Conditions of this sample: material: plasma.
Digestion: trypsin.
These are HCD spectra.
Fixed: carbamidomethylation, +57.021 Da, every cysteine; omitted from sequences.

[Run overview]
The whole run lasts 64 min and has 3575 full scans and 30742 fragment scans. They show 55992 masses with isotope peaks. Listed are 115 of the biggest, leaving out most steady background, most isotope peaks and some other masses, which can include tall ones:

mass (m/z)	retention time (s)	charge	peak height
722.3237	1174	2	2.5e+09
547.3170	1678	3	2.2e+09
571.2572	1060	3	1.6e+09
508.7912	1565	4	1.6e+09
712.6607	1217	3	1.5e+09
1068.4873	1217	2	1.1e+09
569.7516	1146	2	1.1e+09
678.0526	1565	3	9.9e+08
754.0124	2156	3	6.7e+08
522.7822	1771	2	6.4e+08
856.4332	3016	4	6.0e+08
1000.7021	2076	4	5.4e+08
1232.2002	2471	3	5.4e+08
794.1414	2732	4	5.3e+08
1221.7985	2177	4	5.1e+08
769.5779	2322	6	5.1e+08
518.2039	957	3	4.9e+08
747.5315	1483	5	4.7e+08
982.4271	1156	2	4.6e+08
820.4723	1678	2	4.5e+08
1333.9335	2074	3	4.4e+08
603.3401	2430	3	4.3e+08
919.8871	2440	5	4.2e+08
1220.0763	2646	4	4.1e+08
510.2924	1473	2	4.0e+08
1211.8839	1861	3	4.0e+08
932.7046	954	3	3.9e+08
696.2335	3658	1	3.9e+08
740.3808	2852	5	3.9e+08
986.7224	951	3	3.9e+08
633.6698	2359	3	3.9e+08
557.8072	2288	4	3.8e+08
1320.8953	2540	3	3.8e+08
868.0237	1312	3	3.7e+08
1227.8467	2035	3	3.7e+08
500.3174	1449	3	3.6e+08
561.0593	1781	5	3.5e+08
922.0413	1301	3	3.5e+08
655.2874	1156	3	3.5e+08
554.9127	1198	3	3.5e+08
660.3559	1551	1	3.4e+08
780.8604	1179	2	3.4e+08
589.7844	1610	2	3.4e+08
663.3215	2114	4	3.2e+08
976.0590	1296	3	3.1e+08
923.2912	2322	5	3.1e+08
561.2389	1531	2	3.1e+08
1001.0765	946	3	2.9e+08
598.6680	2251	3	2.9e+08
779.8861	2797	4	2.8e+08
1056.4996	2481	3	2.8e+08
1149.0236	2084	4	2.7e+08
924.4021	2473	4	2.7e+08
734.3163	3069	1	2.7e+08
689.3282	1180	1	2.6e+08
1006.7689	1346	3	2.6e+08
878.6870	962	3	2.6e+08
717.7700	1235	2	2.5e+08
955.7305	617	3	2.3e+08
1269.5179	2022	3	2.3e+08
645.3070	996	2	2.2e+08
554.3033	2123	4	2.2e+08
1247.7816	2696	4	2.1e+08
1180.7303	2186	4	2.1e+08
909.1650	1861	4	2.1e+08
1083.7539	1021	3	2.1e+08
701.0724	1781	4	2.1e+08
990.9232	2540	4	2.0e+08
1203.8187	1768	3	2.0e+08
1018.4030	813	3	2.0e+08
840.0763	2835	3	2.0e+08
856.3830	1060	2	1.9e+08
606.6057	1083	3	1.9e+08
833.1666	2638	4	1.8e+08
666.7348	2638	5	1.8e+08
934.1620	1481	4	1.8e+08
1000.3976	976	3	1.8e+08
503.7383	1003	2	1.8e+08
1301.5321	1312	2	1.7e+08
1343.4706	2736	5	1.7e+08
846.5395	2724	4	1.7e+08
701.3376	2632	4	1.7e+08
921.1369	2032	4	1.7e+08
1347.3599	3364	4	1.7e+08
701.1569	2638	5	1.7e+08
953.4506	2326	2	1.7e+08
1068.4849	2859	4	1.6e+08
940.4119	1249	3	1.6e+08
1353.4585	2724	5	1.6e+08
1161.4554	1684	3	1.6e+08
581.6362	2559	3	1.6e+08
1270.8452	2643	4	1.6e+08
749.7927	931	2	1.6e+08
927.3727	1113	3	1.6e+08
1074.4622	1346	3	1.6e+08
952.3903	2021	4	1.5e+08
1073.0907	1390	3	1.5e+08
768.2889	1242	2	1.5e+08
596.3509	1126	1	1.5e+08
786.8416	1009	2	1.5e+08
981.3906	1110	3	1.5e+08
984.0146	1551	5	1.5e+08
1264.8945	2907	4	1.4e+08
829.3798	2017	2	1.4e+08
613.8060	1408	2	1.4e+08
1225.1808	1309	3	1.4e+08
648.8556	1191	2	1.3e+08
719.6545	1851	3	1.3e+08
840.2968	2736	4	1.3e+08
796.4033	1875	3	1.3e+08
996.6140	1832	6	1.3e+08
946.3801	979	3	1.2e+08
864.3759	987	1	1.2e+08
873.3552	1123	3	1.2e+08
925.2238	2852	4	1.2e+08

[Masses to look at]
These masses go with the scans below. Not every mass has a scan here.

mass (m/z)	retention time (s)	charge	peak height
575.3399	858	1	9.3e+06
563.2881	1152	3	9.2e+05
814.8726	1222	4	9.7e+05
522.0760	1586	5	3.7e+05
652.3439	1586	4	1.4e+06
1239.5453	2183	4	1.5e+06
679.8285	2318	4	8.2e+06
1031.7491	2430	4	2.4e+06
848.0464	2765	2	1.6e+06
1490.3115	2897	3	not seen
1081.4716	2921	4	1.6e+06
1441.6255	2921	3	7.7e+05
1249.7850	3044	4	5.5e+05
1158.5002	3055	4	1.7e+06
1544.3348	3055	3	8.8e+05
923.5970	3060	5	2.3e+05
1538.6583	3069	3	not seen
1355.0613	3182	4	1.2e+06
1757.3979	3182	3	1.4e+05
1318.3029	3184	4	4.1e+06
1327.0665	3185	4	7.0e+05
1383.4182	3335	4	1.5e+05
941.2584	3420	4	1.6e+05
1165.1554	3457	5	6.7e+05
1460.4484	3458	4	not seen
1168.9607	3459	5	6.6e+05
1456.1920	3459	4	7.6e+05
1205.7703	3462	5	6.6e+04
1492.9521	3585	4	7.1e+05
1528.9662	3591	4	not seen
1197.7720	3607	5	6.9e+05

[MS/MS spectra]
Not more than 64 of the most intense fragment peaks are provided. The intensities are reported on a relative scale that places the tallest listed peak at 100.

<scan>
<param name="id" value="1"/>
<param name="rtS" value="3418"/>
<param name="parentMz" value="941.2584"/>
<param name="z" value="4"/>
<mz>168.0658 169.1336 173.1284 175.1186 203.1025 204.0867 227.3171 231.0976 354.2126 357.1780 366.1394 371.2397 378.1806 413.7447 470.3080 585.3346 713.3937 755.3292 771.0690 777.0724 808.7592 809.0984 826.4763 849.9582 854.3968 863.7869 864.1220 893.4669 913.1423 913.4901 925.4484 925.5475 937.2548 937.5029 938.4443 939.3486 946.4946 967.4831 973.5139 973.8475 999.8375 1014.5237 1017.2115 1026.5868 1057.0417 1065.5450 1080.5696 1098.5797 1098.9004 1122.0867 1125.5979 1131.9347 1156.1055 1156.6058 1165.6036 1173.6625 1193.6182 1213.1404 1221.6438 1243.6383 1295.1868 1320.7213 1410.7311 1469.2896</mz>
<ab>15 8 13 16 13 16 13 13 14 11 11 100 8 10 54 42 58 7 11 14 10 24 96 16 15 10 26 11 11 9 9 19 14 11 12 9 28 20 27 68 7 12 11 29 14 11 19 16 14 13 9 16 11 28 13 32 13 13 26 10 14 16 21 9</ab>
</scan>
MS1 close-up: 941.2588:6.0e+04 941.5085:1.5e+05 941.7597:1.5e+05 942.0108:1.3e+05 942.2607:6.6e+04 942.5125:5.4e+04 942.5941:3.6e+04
What each peak is:
y1: 175.12
y3: 371.24
y4: 470.31
y5: 585.33
y6: 713.39
y7: 826.48
y7^2: 413.74
y8: 925.55
y9: 1026.59
y10: 1173.66
y11: 1320.72
b2: 231.10
b7: 755.33
b8: 854.40
b9: 967.48
b10: 1080.57
b11: 1243.64
b15^2: 849.96
b16^2: 893.47
b18^2: 1014.52
b21^3: 777.07
b22^2: 1221.64
b23^2: 1295.19
b23^3: 863.79
b25^3: 946.49
b27^3: 1017.21
y3-NH3: 354.21
b21-H2O^2: 1156.11
b22-NH3^2: 1213.14
b25-NH3^2: 1410.73
a2: 203.10
internal-LQD: 357.18
b23^3+i: 864.12
b21-H2O^2+i: 1156.61
Rank 1: TEVSSNHVLIYLDKVSNQTLSLFFTVLQDVPVR (0.99)

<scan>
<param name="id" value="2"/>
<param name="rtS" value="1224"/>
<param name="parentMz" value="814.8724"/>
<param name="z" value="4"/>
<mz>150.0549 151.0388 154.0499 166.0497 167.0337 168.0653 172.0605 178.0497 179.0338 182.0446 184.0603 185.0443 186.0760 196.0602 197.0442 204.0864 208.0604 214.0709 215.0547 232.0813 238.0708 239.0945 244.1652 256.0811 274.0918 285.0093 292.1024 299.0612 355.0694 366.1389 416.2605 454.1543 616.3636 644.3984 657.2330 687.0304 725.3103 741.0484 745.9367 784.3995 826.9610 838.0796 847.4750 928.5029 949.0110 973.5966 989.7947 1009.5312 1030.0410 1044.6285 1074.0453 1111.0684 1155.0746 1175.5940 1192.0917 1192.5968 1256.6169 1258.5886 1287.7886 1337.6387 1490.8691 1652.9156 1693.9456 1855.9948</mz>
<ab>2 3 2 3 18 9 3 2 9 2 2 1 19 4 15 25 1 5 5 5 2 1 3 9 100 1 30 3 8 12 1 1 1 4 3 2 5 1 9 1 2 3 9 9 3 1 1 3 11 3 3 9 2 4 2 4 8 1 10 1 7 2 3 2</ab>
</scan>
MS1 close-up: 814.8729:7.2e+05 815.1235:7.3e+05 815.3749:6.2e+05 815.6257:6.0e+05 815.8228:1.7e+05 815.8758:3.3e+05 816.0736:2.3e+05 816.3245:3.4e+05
What each peak is: -
Rank 1: unknown

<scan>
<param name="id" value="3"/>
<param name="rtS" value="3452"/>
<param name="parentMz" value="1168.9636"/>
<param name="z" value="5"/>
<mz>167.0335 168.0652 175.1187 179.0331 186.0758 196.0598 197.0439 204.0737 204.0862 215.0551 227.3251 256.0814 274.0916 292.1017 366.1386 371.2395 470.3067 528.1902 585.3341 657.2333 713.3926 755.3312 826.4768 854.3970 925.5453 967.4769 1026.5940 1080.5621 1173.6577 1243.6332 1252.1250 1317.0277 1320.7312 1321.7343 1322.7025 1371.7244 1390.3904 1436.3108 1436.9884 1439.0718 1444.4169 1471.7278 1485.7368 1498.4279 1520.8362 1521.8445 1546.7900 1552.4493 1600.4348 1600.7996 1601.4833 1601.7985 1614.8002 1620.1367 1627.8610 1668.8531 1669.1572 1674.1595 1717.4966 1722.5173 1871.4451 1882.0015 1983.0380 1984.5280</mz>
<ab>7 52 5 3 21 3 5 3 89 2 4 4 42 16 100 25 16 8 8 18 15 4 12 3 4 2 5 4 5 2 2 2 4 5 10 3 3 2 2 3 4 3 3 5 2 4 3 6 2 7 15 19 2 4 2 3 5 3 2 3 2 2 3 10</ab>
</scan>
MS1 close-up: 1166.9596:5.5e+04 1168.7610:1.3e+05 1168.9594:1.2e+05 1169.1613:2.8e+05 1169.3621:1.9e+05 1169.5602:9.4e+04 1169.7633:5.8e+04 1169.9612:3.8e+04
What each peak is: -
Rank 1: unidentified

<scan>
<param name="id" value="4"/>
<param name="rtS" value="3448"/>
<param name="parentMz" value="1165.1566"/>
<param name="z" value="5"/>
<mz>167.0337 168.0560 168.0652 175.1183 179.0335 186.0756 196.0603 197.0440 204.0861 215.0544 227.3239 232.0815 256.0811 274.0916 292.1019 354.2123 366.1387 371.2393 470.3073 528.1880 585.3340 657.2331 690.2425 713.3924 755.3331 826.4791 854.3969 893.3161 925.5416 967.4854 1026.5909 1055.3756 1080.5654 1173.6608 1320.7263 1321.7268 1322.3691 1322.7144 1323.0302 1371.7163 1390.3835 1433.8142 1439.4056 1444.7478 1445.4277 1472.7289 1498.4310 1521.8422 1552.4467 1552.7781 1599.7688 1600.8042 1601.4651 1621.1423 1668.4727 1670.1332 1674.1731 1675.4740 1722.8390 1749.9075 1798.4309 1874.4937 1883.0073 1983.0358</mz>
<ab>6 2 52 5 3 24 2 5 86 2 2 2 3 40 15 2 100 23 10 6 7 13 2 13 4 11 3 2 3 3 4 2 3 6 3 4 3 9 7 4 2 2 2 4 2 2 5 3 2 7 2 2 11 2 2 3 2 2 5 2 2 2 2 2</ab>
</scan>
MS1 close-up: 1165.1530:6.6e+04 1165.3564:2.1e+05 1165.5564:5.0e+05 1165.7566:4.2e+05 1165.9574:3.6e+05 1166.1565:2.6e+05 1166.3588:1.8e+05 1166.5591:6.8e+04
What each peak is: -
Rank 1: no reliable match

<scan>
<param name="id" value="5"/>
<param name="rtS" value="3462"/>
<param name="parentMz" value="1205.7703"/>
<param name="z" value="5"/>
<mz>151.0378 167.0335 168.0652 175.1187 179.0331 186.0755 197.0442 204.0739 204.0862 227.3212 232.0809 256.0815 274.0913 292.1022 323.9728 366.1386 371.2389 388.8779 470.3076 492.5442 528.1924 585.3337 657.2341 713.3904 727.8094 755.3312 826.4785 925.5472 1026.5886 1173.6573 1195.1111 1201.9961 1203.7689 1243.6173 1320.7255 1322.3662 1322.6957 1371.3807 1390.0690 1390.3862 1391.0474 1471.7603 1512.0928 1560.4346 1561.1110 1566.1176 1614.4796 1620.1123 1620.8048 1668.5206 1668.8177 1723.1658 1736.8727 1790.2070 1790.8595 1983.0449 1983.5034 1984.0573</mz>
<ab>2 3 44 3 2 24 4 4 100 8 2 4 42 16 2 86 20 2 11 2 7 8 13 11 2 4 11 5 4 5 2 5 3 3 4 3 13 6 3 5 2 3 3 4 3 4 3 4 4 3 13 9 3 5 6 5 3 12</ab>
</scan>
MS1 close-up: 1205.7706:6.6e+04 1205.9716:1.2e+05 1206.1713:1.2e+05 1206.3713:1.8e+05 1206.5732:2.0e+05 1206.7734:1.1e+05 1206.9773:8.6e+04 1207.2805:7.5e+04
What each peak is:
y1: 175.12
y3: 371.24
y4: 470.31
y5: 585.33
y6: 713.39
y7: 826.48
y8: 925.55
y9: 1026.59
y10: 1173.66
y11: 1320.73
b7: 755.33
b11: 1243.62
oxonium HexNAc-2H2O: 168.07
oxonium HexNAc-H2O: 186.08
oxonium HexNAc: 204.09
oxonium NeuAc-H2O: 274.09
oxonium NeuAc: 292.10
oxonium HexHexNAc: 366.14
oxonium Hex2HexNAc: 528.19
oxonium HexHexNAcNeuAc: 657.23
Y1^3: 1322.37
Y2^3: 1390.07
Y1^2: 1983.04
Y1^3+i: 1322.70
Rank 1: TEVSSNHVLIYLDKVSNQTLSLFFTVLQDVPVR carrying about 2263 Da of N-glycan of unsettled composition (0.90)

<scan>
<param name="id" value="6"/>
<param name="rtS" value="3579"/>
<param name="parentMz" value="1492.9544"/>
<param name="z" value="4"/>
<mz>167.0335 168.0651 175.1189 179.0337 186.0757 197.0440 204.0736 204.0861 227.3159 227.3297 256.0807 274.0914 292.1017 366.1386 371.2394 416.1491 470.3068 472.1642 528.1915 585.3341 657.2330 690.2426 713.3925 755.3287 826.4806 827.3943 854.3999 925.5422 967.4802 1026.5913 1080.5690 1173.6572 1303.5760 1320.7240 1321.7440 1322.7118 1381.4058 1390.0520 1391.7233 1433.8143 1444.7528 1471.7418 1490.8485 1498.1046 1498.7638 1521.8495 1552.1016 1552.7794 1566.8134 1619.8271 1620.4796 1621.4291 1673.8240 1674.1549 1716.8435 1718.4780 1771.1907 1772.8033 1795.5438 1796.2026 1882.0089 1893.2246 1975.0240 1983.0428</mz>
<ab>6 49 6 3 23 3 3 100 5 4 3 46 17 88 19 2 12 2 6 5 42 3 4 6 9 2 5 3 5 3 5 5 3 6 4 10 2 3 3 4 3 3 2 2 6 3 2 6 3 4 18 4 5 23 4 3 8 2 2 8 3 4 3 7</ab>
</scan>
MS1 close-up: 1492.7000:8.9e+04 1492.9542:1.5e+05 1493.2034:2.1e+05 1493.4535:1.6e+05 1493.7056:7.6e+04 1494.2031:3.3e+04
What each peak is:
y1: 175.12
y3: 371.24
y4: 470.31
y5: 585.33
y6: 713.39
y7: 826.48
y8: 925.54
y9: 1026.59
y10: 1173.66
y11: 1320.72
y12: 1433.81
b7: 755.33
b8: 854.40
b9: 967.48
b10: 1080.57
b13: 1471.74
oxonium HexNAc-2H2O: 168.07
oxonium HexNAc-H2O: 186.08
oxonium HexNAc: 204.09
oxonium NeuAc-H2O: 274.09
oxonium NeuAc: 292.10
oxonium HexHexNAc: 366.14
oxonium Hex2HexNAc: 528.19
oxonium HexHexNAcNeuAc: 657.23
Y2^3: 1390.05
Y4^3: 1498.10
Y5^3: 1552.10
Y1^2: 1983.04
Rank 1: TEVSSNHVLIYLDKVSN(HexNAc4Hex5NeuAc2)QTLSLFFTVLQDVPVR isolated at M+2 (0.90)

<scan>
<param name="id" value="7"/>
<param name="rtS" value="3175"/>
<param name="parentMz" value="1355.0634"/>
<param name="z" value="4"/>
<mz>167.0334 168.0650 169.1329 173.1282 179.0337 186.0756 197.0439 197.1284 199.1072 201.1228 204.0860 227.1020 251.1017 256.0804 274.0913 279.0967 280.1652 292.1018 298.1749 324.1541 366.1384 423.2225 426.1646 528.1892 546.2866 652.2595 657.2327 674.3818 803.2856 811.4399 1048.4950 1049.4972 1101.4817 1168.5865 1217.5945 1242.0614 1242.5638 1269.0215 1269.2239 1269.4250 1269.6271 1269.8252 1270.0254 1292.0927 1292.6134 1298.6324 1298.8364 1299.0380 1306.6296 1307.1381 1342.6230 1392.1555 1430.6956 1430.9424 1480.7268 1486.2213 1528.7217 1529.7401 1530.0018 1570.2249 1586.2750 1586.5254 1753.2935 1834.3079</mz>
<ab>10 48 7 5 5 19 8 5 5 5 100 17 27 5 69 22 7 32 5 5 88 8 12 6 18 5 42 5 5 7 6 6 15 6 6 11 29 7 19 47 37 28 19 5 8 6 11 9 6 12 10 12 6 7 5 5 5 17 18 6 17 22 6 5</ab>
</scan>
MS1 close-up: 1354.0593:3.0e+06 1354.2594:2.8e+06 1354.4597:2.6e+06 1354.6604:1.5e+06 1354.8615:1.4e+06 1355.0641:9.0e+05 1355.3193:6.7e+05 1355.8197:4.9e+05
What each peak is: -
Rank 1: no reliable match

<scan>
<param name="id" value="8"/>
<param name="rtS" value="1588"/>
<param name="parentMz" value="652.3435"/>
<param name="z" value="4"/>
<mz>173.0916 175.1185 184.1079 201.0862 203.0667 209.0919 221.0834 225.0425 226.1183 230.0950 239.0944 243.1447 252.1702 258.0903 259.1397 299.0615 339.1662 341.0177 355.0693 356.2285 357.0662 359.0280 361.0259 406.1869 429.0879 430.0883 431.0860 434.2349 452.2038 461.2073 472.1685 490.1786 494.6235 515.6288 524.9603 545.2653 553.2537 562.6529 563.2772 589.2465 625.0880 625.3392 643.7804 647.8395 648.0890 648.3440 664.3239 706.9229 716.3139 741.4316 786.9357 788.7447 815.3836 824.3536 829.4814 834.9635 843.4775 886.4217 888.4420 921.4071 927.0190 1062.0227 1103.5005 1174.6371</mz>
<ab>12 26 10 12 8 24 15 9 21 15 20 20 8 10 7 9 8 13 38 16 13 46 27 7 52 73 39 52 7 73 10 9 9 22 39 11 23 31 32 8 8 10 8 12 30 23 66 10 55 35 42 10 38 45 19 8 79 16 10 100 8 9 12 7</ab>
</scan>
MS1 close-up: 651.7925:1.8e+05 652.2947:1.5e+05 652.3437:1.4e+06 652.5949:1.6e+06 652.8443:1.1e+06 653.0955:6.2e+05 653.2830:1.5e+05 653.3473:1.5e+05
What each peak is:
y1: 175.12
y4: 434.23
y5: 563.28
y6: 664.32
y7: 824.35
y8: 921.41
y8^2: 461.21
y18^2: 1062.02
y20^3: 788.74
b2: 243.14
b3: 356.23
b12^2: 706.92
b13^2: 786.94
b13^3: 524.96
b14^2: 843.48
b14^3: 562.65
b16^3: 648.34
y2-NH3: 259.14
y5-H2O: 545.27
y8-H2O^2: 452.20
y10-NH3^2: 589.25
b2-NH3: 226.12
b14-NH3^2: 834.96
precursor-H2O^4: 647.84
precursor-NH3^4: 648.09
internal-PC-CO: 230.10
internal-PC: 258.09
Rank 1: NKLKYGQTIRPICLPCTEGTTR (0.99)

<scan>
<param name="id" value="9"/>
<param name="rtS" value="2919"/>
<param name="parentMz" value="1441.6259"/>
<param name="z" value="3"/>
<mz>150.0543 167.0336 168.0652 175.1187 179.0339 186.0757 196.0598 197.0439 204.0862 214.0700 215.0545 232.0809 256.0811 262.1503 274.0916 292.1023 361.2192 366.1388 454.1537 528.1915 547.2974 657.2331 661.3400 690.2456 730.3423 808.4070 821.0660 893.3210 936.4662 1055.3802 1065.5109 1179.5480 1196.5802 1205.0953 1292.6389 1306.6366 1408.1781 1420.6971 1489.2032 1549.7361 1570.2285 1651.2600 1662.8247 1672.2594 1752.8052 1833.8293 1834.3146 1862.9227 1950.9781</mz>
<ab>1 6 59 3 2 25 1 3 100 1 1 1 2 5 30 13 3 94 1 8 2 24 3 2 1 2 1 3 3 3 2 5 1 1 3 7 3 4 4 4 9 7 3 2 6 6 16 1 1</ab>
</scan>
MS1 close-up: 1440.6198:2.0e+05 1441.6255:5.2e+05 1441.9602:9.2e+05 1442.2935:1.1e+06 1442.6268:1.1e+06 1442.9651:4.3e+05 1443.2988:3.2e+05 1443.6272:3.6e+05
What each peak is:
y1: 175.12
y2: 262.15
y3: 361.22
y4: 547.30
y5: 661.34
y6: 808.41
y7: 936.47
y8: 1065.51
y9: 1179.55
y10: 1292.64
y11: 1420.70
y12: 1549.74
y13: 1662.82
b7-NH3: 730.34
oxonium HexNAc-2H2O: 168.07
oxonium HexNAc-H2O: 186.08
oxonium HexNAc: 204.09
oxonium NeuAc-H2O: 274.09
oxonium NeuAc: 292.10
oxonium HexHexNAc: 366.14
oxonium Hex2HexNAc: 528.19
oxonium HexHexNAcNeuAc: 657.23
Y0^2: 1205.10
Y1^2: 1306.64
Y2^2: 1408.18
Y3^2: 1489.20
Y4^2: 1570.23
Y5^2: 1651.26
Rank 1: MLN(HexNAc4Hex5NeuAc1)TSSLLEQLNEQFNWVSR (0.90)

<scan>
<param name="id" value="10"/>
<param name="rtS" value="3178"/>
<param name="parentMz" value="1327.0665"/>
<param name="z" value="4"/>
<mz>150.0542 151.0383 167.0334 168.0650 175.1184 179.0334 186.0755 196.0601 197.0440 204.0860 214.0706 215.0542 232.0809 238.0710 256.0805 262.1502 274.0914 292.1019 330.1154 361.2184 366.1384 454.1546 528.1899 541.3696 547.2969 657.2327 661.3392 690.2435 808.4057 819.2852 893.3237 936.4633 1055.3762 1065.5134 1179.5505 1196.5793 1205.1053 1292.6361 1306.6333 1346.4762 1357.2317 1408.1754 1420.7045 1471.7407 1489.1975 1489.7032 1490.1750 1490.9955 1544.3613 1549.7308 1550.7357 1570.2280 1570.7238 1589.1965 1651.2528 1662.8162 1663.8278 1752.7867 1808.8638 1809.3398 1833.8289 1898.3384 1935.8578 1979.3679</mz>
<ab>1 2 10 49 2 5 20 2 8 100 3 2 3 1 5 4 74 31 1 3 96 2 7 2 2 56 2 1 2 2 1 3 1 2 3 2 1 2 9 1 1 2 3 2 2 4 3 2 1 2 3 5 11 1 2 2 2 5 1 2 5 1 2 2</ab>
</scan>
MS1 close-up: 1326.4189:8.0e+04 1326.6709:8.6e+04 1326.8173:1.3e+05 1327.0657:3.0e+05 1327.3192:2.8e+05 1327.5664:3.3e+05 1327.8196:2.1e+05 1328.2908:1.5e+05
What each peak is:
y1: 175.12
y2: 262.15
y3: 361.22
y4: 547.30
y5: 661.34
y6: 808.41
y7: 936.46
y8: 1065.51
y9: 1179.55
y10: 1292.64
y11: 1420.70
y12: 1549.73
y13: 1662.82
oxonium HexNAc-2H2O: 168.07
oxonium HexNAc-H2O: 186.08
oxonium HexNAc: 204.09
oxonium NeuAc-H2O: 274.09
oxonium NeuAc: 292.10
oxonium HexHexNAc: 366.14
oxonium Hex2HexNAc: 528.19
oxonium HexHexNAcNeuAc: 657.23
Y1^2: 1306.63
Y2^2: 1408.18
Y3^2: 1489.20
Y4^2: 1570.23
Y5^2: 1651.25
Y3^2+i: 1489.70
y12+i: 1550.74
Y4^2+i: 1570.72
y13+i: 1663.83
Rank 1: MLNTSSLLEQLNEQFNWVSR carrying about 2895 Da of N-glycan of unsettled composition, taking the precursor as the M+1 isotope peak (0.90)

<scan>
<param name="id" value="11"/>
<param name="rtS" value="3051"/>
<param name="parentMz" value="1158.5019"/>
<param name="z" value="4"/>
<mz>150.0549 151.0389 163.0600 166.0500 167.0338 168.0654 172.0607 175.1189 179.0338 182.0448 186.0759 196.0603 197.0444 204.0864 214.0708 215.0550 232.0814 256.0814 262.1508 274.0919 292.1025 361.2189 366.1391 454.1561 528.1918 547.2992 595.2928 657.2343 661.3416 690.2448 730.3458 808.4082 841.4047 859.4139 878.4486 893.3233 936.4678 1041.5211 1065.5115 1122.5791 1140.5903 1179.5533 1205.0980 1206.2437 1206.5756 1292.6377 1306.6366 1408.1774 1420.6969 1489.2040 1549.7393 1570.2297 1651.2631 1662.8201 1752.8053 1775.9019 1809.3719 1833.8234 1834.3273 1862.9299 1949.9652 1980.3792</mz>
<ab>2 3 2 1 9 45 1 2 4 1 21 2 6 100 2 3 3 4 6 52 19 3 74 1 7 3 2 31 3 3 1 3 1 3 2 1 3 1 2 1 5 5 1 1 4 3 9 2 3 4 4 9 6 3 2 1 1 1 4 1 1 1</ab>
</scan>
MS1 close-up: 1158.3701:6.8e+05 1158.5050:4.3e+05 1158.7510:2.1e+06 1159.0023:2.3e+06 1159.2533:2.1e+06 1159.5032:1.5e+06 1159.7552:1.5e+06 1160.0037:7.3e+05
What each peak is:
y1: 175.12
y2: 262.15
y3: 361.22
y4: 547.30
y5: 661.34
y6: 808.41
y7: 936.47
y8: 1065.51
y9: 1179.55
y10: 1292.64
y11: 1420.70
y12: 1549.74
y13: 1662.82
y14: 1775.90
y16: 1949.97
b7-NH3: 730.35
oxonium HexNAc-2H2O: 168.07
oxonium HexNAc-H2O: 186.08
oxonium HexNAc: 204.09
oxonium NeuAc-H2O: 274.09
oxonium NeuAc: 292.10
oxonium HexHexNAc: 366.14
oxonium Hex2HexNAc: 528.19
oxonium HexHexNAcNeuAc: 657.23
Y0^2: 1205.10
Y1^2: 1306.64
Y2^2: 1408.18
Y3^2: 1489.20
Y4^2: 1570.23
Y5^2: 1651.26
Rank 1: MLNTSSLLEQLNEQFNWVSR carrying about 2222 Da of N-glycan of unsettled composition (0.90)

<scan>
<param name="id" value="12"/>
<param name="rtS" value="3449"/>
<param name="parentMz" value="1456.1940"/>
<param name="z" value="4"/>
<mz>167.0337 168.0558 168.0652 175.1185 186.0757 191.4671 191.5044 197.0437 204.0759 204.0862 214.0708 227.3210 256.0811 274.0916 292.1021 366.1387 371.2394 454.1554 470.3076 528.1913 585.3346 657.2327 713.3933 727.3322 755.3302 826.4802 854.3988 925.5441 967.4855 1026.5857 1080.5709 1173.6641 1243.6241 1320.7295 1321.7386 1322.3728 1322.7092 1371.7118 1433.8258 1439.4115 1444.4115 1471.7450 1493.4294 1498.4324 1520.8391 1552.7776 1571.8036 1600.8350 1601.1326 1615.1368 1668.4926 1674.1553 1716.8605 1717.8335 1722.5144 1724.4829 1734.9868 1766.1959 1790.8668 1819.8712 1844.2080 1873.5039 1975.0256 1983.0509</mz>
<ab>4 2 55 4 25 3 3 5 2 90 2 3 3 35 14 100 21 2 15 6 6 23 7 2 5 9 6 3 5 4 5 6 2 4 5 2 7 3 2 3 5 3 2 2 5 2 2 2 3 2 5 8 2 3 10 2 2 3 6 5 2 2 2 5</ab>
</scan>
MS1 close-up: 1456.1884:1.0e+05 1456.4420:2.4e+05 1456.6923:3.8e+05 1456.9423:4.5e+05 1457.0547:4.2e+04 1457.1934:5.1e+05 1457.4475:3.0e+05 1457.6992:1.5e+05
What each peak is: -
Rank 1: none found

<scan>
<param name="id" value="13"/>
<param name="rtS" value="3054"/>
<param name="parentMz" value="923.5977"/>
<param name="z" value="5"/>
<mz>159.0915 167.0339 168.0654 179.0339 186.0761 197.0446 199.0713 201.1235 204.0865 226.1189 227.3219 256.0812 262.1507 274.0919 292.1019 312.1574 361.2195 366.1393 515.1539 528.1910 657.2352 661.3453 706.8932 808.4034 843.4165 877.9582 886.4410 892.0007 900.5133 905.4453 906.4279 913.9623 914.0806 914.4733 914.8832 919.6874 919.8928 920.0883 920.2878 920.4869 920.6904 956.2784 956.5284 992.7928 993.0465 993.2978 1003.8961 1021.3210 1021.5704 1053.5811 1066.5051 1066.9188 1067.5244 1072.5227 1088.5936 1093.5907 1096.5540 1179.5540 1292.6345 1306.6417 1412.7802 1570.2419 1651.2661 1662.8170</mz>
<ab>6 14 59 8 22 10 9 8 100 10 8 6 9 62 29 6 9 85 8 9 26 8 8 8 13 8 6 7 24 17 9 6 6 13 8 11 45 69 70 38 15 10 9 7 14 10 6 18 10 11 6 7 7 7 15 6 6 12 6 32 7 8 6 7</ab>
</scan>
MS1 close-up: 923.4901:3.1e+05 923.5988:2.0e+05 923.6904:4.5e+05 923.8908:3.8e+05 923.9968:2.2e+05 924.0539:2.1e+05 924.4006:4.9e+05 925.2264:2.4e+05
What each peak is:
y2: 262.15
y3: 361.22
y5: 661.35
y6: 808.40
y9: 1179.55
y10: 1292.63
y13: 1662.82
oxonium HexNAc-2H2O: 168.07
oxonium HexNAc-H2O: 186.08
oxonium HexNAc: 204.09
oxonium NeuAc-H2O: 274.09
oxonium NeuAc: 292.10
oxonium HexHexNAc: 366.14
oxonium Hex2HexNAc: 528.19
oxonium HexHexNAcNeuAc: 657.24
Y1^2: 1306.64
Y4^2: 1570.24
Y5^2: 1651.27
internal-SL: 201.12
W immonium: 159.09
Rank 1: MLN(HexNAc4Hex5NeuAc2)TSSLLEQLNEQFNWVSR (0.90)

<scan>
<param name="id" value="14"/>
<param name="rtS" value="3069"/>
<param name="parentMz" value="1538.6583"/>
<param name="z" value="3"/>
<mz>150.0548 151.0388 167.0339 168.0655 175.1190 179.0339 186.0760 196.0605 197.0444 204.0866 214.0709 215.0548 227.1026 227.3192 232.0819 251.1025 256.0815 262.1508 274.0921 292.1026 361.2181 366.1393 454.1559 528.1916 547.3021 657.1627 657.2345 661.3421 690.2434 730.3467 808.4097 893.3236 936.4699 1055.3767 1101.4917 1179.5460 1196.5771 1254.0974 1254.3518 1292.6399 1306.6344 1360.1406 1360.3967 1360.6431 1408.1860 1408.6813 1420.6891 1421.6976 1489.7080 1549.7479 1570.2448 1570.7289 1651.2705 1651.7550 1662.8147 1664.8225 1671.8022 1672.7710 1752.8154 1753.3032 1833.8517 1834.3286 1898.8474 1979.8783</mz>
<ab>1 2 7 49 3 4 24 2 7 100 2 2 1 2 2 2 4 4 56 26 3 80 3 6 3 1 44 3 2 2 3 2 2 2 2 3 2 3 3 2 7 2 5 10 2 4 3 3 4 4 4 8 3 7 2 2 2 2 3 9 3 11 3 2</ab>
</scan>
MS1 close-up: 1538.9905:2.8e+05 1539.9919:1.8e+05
What each peak is:
y1: 175.12
y2: 262.15
y3: 361.22
y4: 547.30
y5: 661.34
y6: 808.41
y7: 936.47
y9: 1179.55
y10: 1292.64
y11: 1420.69
y12: 1549.75
y13: 1662.81
b7-NH3: 730.35
oxonium HexNAc-2H2O: 168.07
oxonium HexNAc-H2O: 186.08
oxonium HexNAc: 204.09
oxonium NeuAc-H2O: 274.09
oxonium NeuAc: 292.10
oxonium HexHexNAc: 366.14
oxonium Hex2HexNAc: 528.19
oxonium HexHexNAcNeuAc: 657.23
Y1^2: 1306.63
Y2^2: 1408.19
Y4^2: 1570.24
Y5^2: 1651.27
Y2^2+i: 1408.68
y11+i: 1421.70
Rank 1: MLN(HexNAc4Hex5NeuAc2)TSSLLEQLNEQFNWVSR (0.90)

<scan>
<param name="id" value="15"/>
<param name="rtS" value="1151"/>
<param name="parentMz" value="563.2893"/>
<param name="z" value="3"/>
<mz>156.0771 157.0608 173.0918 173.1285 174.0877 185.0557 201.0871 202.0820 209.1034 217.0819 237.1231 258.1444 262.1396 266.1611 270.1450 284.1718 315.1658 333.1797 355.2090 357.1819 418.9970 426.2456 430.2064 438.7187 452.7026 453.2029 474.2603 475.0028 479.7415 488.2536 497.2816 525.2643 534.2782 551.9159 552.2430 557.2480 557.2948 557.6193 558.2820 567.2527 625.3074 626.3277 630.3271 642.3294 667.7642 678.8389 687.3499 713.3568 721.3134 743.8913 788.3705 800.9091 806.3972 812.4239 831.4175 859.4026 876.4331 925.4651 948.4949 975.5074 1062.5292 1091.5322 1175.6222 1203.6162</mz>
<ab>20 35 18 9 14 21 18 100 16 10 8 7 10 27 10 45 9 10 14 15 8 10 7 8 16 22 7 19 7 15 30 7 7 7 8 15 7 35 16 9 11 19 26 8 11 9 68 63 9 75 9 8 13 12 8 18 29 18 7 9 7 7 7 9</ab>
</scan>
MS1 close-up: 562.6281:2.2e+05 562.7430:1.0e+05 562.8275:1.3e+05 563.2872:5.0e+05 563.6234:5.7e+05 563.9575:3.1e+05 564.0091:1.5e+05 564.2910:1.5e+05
What each peak is:
y2: 284.17
y3: 355.21
y4: 426.25
y5: 497.28
y6: 626.33
y7: 713.36
y7^2: 357.18
y8: 812.42
y12^2: 630.33
y13^2: 687.35
y14^2: 743.89
y15^2: 800.91
y15^3: 534.28
b2: 202.08
b3: 315.17
b6: 642.33
b8: 876.43
b8^2: 438.72
b9: 975.51
b9^2: 488.25
b10: 1062.53
y2-H2O: 266.16
y13-NH3^2: 678.84
b2-NH3: 185.06
b6-NH3: 625.31
b7-NH3: 788.37
b8-NH3: 859.40
b8-NH3^2: 430.21
b9-NH3^2: 479.74
a2: 174.09
internal-EA-CO: 173.09
internal-EA: 201.09
internal-AH: 209.10
internal-SE: 217.08
internal-AVS: 258.14
Rank 1: SNLNGRYAVSEAAAHK (0.99)

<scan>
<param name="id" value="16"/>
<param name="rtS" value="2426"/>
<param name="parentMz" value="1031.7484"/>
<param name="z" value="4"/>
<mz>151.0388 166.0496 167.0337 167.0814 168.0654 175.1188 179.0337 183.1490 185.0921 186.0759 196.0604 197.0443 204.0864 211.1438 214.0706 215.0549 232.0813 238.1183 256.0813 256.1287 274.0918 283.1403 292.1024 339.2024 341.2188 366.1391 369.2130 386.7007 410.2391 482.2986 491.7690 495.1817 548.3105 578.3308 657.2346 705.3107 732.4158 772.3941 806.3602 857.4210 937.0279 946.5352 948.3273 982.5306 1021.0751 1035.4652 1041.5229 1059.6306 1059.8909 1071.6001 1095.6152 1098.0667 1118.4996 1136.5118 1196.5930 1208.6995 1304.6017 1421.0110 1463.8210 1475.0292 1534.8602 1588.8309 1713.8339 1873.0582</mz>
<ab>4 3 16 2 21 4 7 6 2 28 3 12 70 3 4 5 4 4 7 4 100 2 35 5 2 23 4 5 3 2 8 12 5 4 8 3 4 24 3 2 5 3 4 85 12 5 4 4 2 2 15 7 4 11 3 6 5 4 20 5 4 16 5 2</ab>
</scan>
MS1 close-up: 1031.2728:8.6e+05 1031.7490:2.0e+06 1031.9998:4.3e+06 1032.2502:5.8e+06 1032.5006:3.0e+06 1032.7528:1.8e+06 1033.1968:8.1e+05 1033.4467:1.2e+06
What each peak is:
y1: 175.12
y7: 772.39
y7^2: 386.70
y9: 982.53
y9^2: 491.77
y10: 1095.62
y10^2: 548.31
y11: 1208.70
y14: 1463.82
y14^2: 732.42
y15: 1534.86
y18: 1873.06
y18^2: 937.03
y20^2: 1021.08
y21^2: 1071.60
b6: 705.31
b7: 806.36
b9: 1035.47
b10: 1136.51
b12: 1304.60
b16: 1713.83
b10-H2O: 1118.50
oxonium HexNAc-2H2O: 168.07
oxonium HexNAc-H2O: 186.08
oxonium HexNAc: 204.09
oxonium NeuAc-H2O: 274.09
oxonium NeuAc: 292.10
oxonium HexHexNAc: 366.14
oxonium HexHexNAcNeuAc: 657.23
Y0^2: 1588.83
internal-PS-H2O: 167.08
internal-PI-CO: 183.15
internal-PS: 185.09
internal-PI: 211.14
internal-APS-H2O: 238.12
internal-APS: 256.13
internal-PGQ: 283.14
internal-PIQ: 339.20
internal-PSAI: 369.21
internal-APIQ: 410.24
internal-PSAIL: 482.30
internal-PAPIQA: 578.33
Rank 1: IEETTMTTQTPAPIQAPSAILPLPGQSVER with O-linked sugar of composition HexNAc1Hex1NeuAc2 (+947.323 Da); the site is not settled (0.90)

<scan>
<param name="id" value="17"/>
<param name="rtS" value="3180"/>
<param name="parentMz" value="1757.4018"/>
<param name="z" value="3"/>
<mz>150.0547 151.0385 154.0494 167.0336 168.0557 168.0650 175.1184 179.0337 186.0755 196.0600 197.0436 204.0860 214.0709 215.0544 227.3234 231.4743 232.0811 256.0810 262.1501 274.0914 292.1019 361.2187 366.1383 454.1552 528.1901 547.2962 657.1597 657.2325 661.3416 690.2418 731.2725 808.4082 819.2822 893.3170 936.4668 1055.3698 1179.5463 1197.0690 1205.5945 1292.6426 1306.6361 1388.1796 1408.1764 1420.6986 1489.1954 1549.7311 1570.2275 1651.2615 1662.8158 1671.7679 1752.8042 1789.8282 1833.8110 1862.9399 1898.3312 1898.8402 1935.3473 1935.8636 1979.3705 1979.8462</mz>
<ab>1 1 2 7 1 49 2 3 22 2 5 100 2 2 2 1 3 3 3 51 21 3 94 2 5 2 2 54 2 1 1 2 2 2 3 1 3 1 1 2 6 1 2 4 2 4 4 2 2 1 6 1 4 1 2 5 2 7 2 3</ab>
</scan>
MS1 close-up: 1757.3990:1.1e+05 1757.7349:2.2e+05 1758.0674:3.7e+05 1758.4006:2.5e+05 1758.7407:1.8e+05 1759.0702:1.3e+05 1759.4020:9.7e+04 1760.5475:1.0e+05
What each peak is:
y1: 175.12
y2: 262.15
y3: 361.22
y4: 547.30
y5: 661.34
y6: 808.41
y7: 936.47
y9: 1179.55
y10: 1292.64
y11: 1420.70
y12: 1549.73
y13: 1662.82
y15: 1862.94
oxonium HexNAc-2H2O: 168.07
oxonium HexNAc-H2O: 186.08
oxonium HexNAc: 204.09
oxonium NeuAc-H2O: 274.09
oxonium NeuAc: 292.10
oxonium HexHexNAc: 366.14
oxonium Hex2HexNAc: 528.19
oxonium HexHexNAcNeuAc: 657.23
Y1^2: 1306.64
Y2^2: 1408.18
Y3^2: 1489.20
Y4^2: 1570.23
Y5^2: 1651.26
Rank 1: MLN(HexNAc5Hex6NeuAc3)TSSLLEQLNEQFNWVSR (0.90)

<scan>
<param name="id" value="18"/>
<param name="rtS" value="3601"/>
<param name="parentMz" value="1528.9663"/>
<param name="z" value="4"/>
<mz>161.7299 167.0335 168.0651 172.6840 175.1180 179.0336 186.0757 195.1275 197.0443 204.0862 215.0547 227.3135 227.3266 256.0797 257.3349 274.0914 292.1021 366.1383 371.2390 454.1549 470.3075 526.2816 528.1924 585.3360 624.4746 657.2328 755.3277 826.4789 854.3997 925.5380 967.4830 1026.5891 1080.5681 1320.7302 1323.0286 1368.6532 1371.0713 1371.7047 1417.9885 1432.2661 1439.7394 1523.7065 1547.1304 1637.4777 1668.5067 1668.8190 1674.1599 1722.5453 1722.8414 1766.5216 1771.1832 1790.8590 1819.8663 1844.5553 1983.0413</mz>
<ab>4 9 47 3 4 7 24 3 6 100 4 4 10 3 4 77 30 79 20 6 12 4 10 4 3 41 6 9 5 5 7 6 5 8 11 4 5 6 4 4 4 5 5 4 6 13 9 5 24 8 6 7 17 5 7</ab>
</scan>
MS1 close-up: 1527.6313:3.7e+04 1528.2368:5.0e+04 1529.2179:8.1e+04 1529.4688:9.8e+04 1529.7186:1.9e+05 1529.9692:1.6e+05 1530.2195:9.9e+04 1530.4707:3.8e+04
What each peak is: -
Rank 1: no confident match

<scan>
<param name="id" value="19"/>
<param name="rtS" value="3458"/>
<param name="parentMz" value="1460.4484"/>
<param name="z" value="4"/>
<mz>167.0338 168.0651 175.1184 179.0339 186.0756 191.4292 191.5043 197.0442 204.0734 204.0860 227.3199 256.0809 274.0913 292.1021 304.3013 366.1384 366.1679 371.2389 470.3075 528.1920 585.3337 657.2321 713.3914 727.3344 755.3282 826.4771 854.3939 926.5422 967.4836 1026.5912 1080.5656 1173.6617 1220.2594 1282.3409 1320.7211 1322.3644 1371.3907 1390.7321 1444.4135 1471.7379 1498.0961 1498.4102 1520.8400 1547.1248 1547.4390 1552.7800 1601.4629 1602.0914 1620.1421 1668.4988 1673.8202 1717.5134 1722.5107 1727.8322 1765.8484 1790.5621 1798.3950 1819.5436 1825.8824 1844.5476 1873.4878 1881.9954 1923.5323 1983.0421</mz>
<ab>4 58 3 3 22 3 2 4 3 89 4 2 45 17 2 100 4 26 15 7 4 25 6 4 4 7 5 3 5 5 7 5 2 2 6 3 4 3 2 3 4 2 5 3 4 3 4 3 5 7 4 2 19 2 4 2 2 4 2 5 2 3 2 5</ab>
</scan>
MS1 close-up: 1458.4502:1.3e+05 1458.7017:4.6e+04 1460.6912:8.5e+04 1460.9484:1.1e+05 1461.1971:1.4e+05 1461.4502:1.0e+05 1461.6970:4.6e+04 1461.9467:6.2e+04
What each peak is:
y1: 175.12
y3: 371.24
y4: 470.31
y5: 585.33
y6: 713.39
y7: 826.48
y9: 1026.59
y10: 1173.66
y11: 1320.72
y13: 1520.84
b7: 755.33
b8: 854.39
b9: 967.48
b10: 1080.57
b13: 1471.74
a7: 727.33
oxonium HexNAc-2H2O: 168.07
oxonium HexNAc-H2O: 186.08
oxonium HexNAc: 204.09
oxonium NeuAc-H2O: 274.09
oxonium NeuAc: 292.10
oxonium HexHexNAc: 366.14
oxonium Hex2HexNAc: 528.19
oxonium HexHexNAcNeuAc: 657.23
Y1^3: 1322.36
Y4^3: 1498.10
Y1^2: 1983.04
Rank 1: TEVSSNHVLIYLDKVSN(HexNAc4Hex6NeuAc1)QTLSLFFTVLQDVPVR isolated at M+1 (0.90)

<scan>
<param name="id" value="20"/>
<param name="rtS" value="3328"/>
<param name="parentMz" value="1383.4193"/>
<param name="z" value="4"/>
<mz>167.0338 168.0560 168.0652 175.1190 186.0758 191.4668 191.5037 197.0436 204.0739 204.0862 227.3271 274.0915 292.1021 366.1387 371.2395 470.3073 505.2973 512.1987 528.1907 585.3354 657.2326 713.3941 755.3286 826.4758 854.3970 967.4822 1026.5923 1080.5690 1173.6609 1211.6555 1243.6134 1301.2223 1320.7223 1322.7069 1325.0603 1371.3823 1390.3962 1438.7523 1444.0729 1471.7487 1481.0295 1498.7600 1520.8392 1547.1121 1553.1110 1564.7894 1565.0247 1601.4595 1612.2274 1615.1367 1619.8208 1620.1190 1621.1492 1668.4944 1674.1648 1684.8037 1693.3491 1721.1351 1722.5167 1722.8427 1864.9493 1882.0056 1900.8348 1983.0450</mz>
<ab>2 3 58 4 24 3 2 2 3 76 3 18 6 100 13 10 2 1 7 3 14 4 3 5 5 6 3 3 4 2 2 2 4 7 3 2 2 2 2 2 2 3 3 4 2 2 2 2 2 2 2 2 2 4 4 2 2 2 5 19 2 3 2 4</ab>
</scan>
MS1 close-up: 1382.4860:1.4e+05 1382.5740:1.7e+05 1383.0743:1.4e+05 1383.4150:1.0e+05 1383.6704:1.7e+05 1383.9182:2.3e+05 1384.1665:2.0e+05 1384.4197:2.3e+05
What each peak is:
y1: 175.12
y3: 371.24
y4: 470.31
y5: 585.34
y6: 713.39
y7: 826.48
y9: 1026.59
y10: 1173.66
y11: 1320.72
y13: 1520.84
b7: 755.33
b8: 854.40
b9: 967.48
b10: 1080.57
b11: 1243.61
b13: 1471.75
oxonium HexNAc-2H2O: 168.07
oxonium HexNAc-H2O: 186.08
oxonium HexNAc: 204.09
oxonium HexHexNAc: 366.14
oxonium HexHexNAcFuc: 512.20
oxonium Hex2HexNAc: 528.19
Y2+Fuc^3: 1438.75
Y3^3: 1444.07
Y1^2: 1983.05
Rank 1: TEVSSNHVLIYLDKVSNQTLSLFFTVLQDVPVR carrying about 1769 Da of N-glycan of unsettled composition (0.90)

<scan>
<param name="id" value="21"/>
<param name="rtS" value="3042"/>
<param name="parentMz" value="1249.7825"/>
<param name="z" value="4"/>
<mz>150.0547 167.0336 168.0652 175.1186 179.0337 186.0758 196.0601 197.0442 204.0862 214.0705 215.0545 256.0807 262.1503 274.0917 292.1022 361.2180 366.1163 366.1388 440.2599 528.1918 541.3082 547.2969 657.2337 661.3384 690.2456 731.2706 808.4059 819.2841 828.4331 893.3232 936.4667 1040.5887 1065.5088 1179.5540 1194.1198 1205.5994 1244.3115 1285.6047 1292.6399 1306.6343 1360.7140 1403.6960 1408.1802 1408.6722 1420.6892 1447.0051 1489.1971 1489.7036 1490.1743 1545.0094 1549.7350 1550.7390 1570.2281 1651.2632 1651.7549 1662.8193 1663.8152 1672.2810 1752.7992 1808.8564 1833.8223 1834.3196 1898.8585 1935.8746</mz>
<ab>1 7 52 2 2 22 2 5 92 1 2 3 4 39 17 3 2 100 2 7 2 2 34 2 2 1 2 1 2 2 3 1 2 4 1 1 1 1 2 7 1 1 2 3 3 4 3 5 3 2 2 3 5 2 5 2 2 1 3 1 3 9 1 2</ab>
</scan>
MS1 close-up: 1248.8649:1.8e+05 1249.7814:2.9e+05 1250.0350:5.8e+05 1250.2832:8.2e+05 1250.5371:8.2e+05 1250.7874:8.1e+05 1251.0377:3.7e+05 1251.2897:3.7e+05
What each peak is:
y1: 175.12
y2: 262.15
y3: 361.22
y4: 547.30
y5: 661.34
y6: 808.41
y7: 936.47
y8: 1065.51
y9: 1179.55
y10: 1292.64
y11: 1420.69
y12: 1549.74
y13: 1662.82
oxonium HexNAc-2H2O: 168.07
oxonium HexNAc-H2O: 186.08
oxonium HexNAc: 204.09
oxonium NeuAc-H2O: 274.09
oxonium NeuAc: 292.10
oxonium HexHexNAc: 366.14
oxonium Hex2HexNAc: 528.19
oxonium HexHexNAcNeuAc: 657.23
Y1^2: 1306.63
Y2^2: 1408.18
Y3^2: 1489.20
Y4^2: 1570.23
Y5^2: 1651.26
Y2^2+i: 1408.67
Y3^2+i: 1489.70
y12+i: 1550.74
Y5^2+i: 1651.75
y13+i: 1663.82
Rank 1: MLNTSSLLEQLNEQFNWVSR carrying about 2587 Da of N-glycan of unsettled composition (0.90)

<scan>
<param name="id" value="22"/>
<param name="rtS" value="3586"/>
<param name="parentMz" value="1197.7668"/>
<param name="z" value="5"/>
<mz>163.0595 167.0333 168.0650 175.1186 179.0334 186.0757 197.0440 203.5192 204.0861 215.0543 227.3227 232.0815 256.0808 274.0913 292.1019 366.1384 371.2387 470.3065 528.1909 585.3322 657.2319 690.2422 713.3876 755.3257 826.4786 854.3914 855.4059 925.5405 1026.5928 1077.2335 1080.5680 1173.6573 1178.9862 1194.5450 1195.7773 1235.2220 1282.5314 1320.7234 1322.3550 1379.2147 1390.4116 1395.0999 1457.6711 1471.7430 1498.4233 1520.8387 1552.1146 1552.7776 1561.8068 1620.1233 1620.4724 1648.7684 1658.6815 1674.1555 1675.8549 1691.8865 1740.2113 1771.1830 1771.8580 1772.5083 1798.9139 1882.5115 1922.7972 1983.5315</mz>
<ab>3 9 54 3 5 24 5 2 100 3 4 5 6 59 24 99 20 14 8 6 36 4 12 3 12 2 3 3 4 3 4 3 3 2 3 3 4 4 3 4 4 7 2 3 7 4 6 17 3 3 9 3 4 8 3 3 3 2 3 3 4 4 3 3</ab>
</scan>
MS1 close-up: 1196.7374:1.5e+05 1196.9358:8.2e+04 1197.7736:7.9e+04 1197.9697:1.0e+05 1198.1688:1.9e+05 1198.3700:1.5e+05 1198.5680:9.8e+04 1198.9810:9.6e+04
What each peak is:
y1: 175.12
y3: 371.24
y4: 470.31
y5: 585.33
y6: 713.39
y7: 826.48
y8: 925.54
y9: 1026.59
y10: 1173.66
y11: 1320.72
y13: 1520.84
b7: 755.33
b8: 854.39
b10: 1080.57
b13: 1471.74
oxonium HexNAc-2H2O: 168.07
oxonium HexNAc-H2O: 186.08
oxonium HexNAc: 204.09
oxonium HexHexNAc: 366.14
oxonium Hex2HexNAc: 528.19
Y1^3: 1322.36
Y5^3: 1552.11
Rank 1: TEVSSNHVLIYLDKVSNQTLSLFFTVLQDVPVR, glycosylated (about 2223 Da of glycan, composition uncertain) (0.90)

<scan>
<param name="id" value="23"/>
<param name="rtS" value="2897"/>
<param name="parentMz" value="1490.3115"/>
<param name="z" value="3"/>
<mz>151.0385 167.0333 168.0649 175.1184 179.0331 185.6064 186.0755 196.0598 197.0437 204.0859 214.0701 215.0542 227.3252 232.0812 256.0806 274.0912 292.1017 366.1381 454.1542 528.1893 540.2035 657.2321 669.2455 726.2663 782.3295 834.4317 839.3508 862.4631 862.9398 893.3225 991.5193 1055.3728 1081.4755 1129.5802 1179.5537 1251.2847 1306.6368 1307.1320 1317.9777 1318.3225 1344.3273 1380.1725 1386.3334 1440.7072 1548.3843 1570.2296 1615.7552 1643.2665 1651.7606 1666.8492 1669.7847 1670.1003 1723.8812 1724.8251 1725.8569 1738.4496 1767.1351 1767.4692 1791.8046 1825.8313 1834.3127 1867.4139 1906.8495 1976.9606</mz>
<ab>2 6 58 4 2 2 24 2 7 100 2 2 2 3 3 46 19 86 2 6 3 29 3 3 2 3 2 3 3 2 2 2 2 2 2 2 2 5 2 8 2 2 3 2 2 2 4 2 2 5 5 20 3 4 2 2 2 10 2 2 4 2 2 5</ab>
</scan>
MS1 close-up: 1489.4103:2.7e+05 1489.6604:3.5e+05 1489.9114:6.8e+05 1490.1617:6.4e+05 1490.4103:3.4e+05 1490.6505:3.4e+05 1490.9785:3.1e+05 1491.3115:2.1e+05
What each peak is: -
Rank 1: no peptide assigned

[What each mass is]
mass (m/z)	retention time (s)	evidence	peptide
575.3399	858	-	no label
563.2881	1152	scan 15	SNLNGRYAVSEAAAHK
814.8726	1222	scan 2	no label
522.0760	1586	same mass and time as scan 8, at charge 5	NKLKYGQTIRPICLPCTEGTTR
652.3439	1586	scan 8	NKLKYGQTIRPICLPCTEGTTR
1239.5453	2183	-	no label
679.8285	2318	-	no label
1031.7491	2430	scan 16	IEETTMTTQTPAPIQAPSAILPLPGQSVER and O-linked sugar of composition HexNAc1Hex1NeuAc2 (+947.323 Da), position not fixed by the fragments
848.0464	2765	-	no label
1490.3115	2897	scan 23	no label
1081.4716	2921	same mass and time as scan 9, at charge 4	MLN(HexNAc4Hex5NeuAc1)TSSLLEQLNEQFNWVSR
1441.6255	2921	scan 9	MLN(HexNAc4Hex5NeuAc1)TSSLLEQLNEQFNWVSR
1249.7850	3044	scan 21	MLNTSSLLEQLNEQFNWVSR carrying about 2587 Da of N-glycan of unsettled composition
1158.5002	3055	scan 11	MLNTSSLLEQLNEQFNWVSR with an N-glycan of about 2222 Da, composition not settled
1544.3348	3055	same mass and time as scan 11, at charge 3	MLNTSSLLEQLNEQFNWVSR with an N-glycan of about 2222 Da, composition not settled
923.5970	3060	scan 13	MLN(HexNAc4Hex5NeuAc2)TSSLLEQLNEQFNWVSR
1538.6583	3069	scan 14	MLN(HexNAc4Hex5NeuAc2)TSSLLEQLNEQFNWVSR
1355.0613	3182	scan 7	no label
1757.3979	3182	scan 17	MLN(HexNAc5Hex6NeuAc3)TSSLLEQLNEQFNWVSR
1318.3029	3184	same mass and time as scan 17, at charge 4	MLN(HexNAc5Hex6NeuAc3)TSSLLEQLNEQFNWVSR
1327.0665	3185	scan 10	MLNTSSLLEQLNEQFNWVSR, glycosylated (about 2895 Da of glycan, composition uncertain), taking the precursor as the M+1 isotope peak
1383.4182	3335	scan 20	TEVSSNHVLIYLDKVSNQTLSLFFTVLQDVPVR plus an N-glycan near 1769 Da; its composition is open
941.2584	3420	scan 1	TEVSSNHVLIYLDKVSNQTLSLFFTVLQDVPVR
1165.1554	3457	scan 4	no label
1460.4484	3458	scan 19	TEVSSNHVLIYLDKVSN(HexNAc4Hex6NeuAc1)QTLSLFFTVLQDVPVR isolated at M+1
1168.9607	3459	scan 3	no label
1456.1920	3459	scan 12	no label
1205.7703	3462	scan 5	TEVSSNHVLIYLDKVSNQTLSLFFTVLQDVPVR carrying about 2263 Da of N-glycan of unsettled composition
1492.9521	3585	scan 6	TEVSSNHVLIYLDKVSN(HexNAc4Hex5NeuAc2)QTLSLFFTVLQDVPVR isolated at M+2
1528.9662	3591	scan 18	no label
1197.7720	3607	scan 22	TEVSSNHVLIYLDKVSNQTLSLFFTVLQDVPVR, glycosylated (about 2223 Da of glycan, composition uncertain)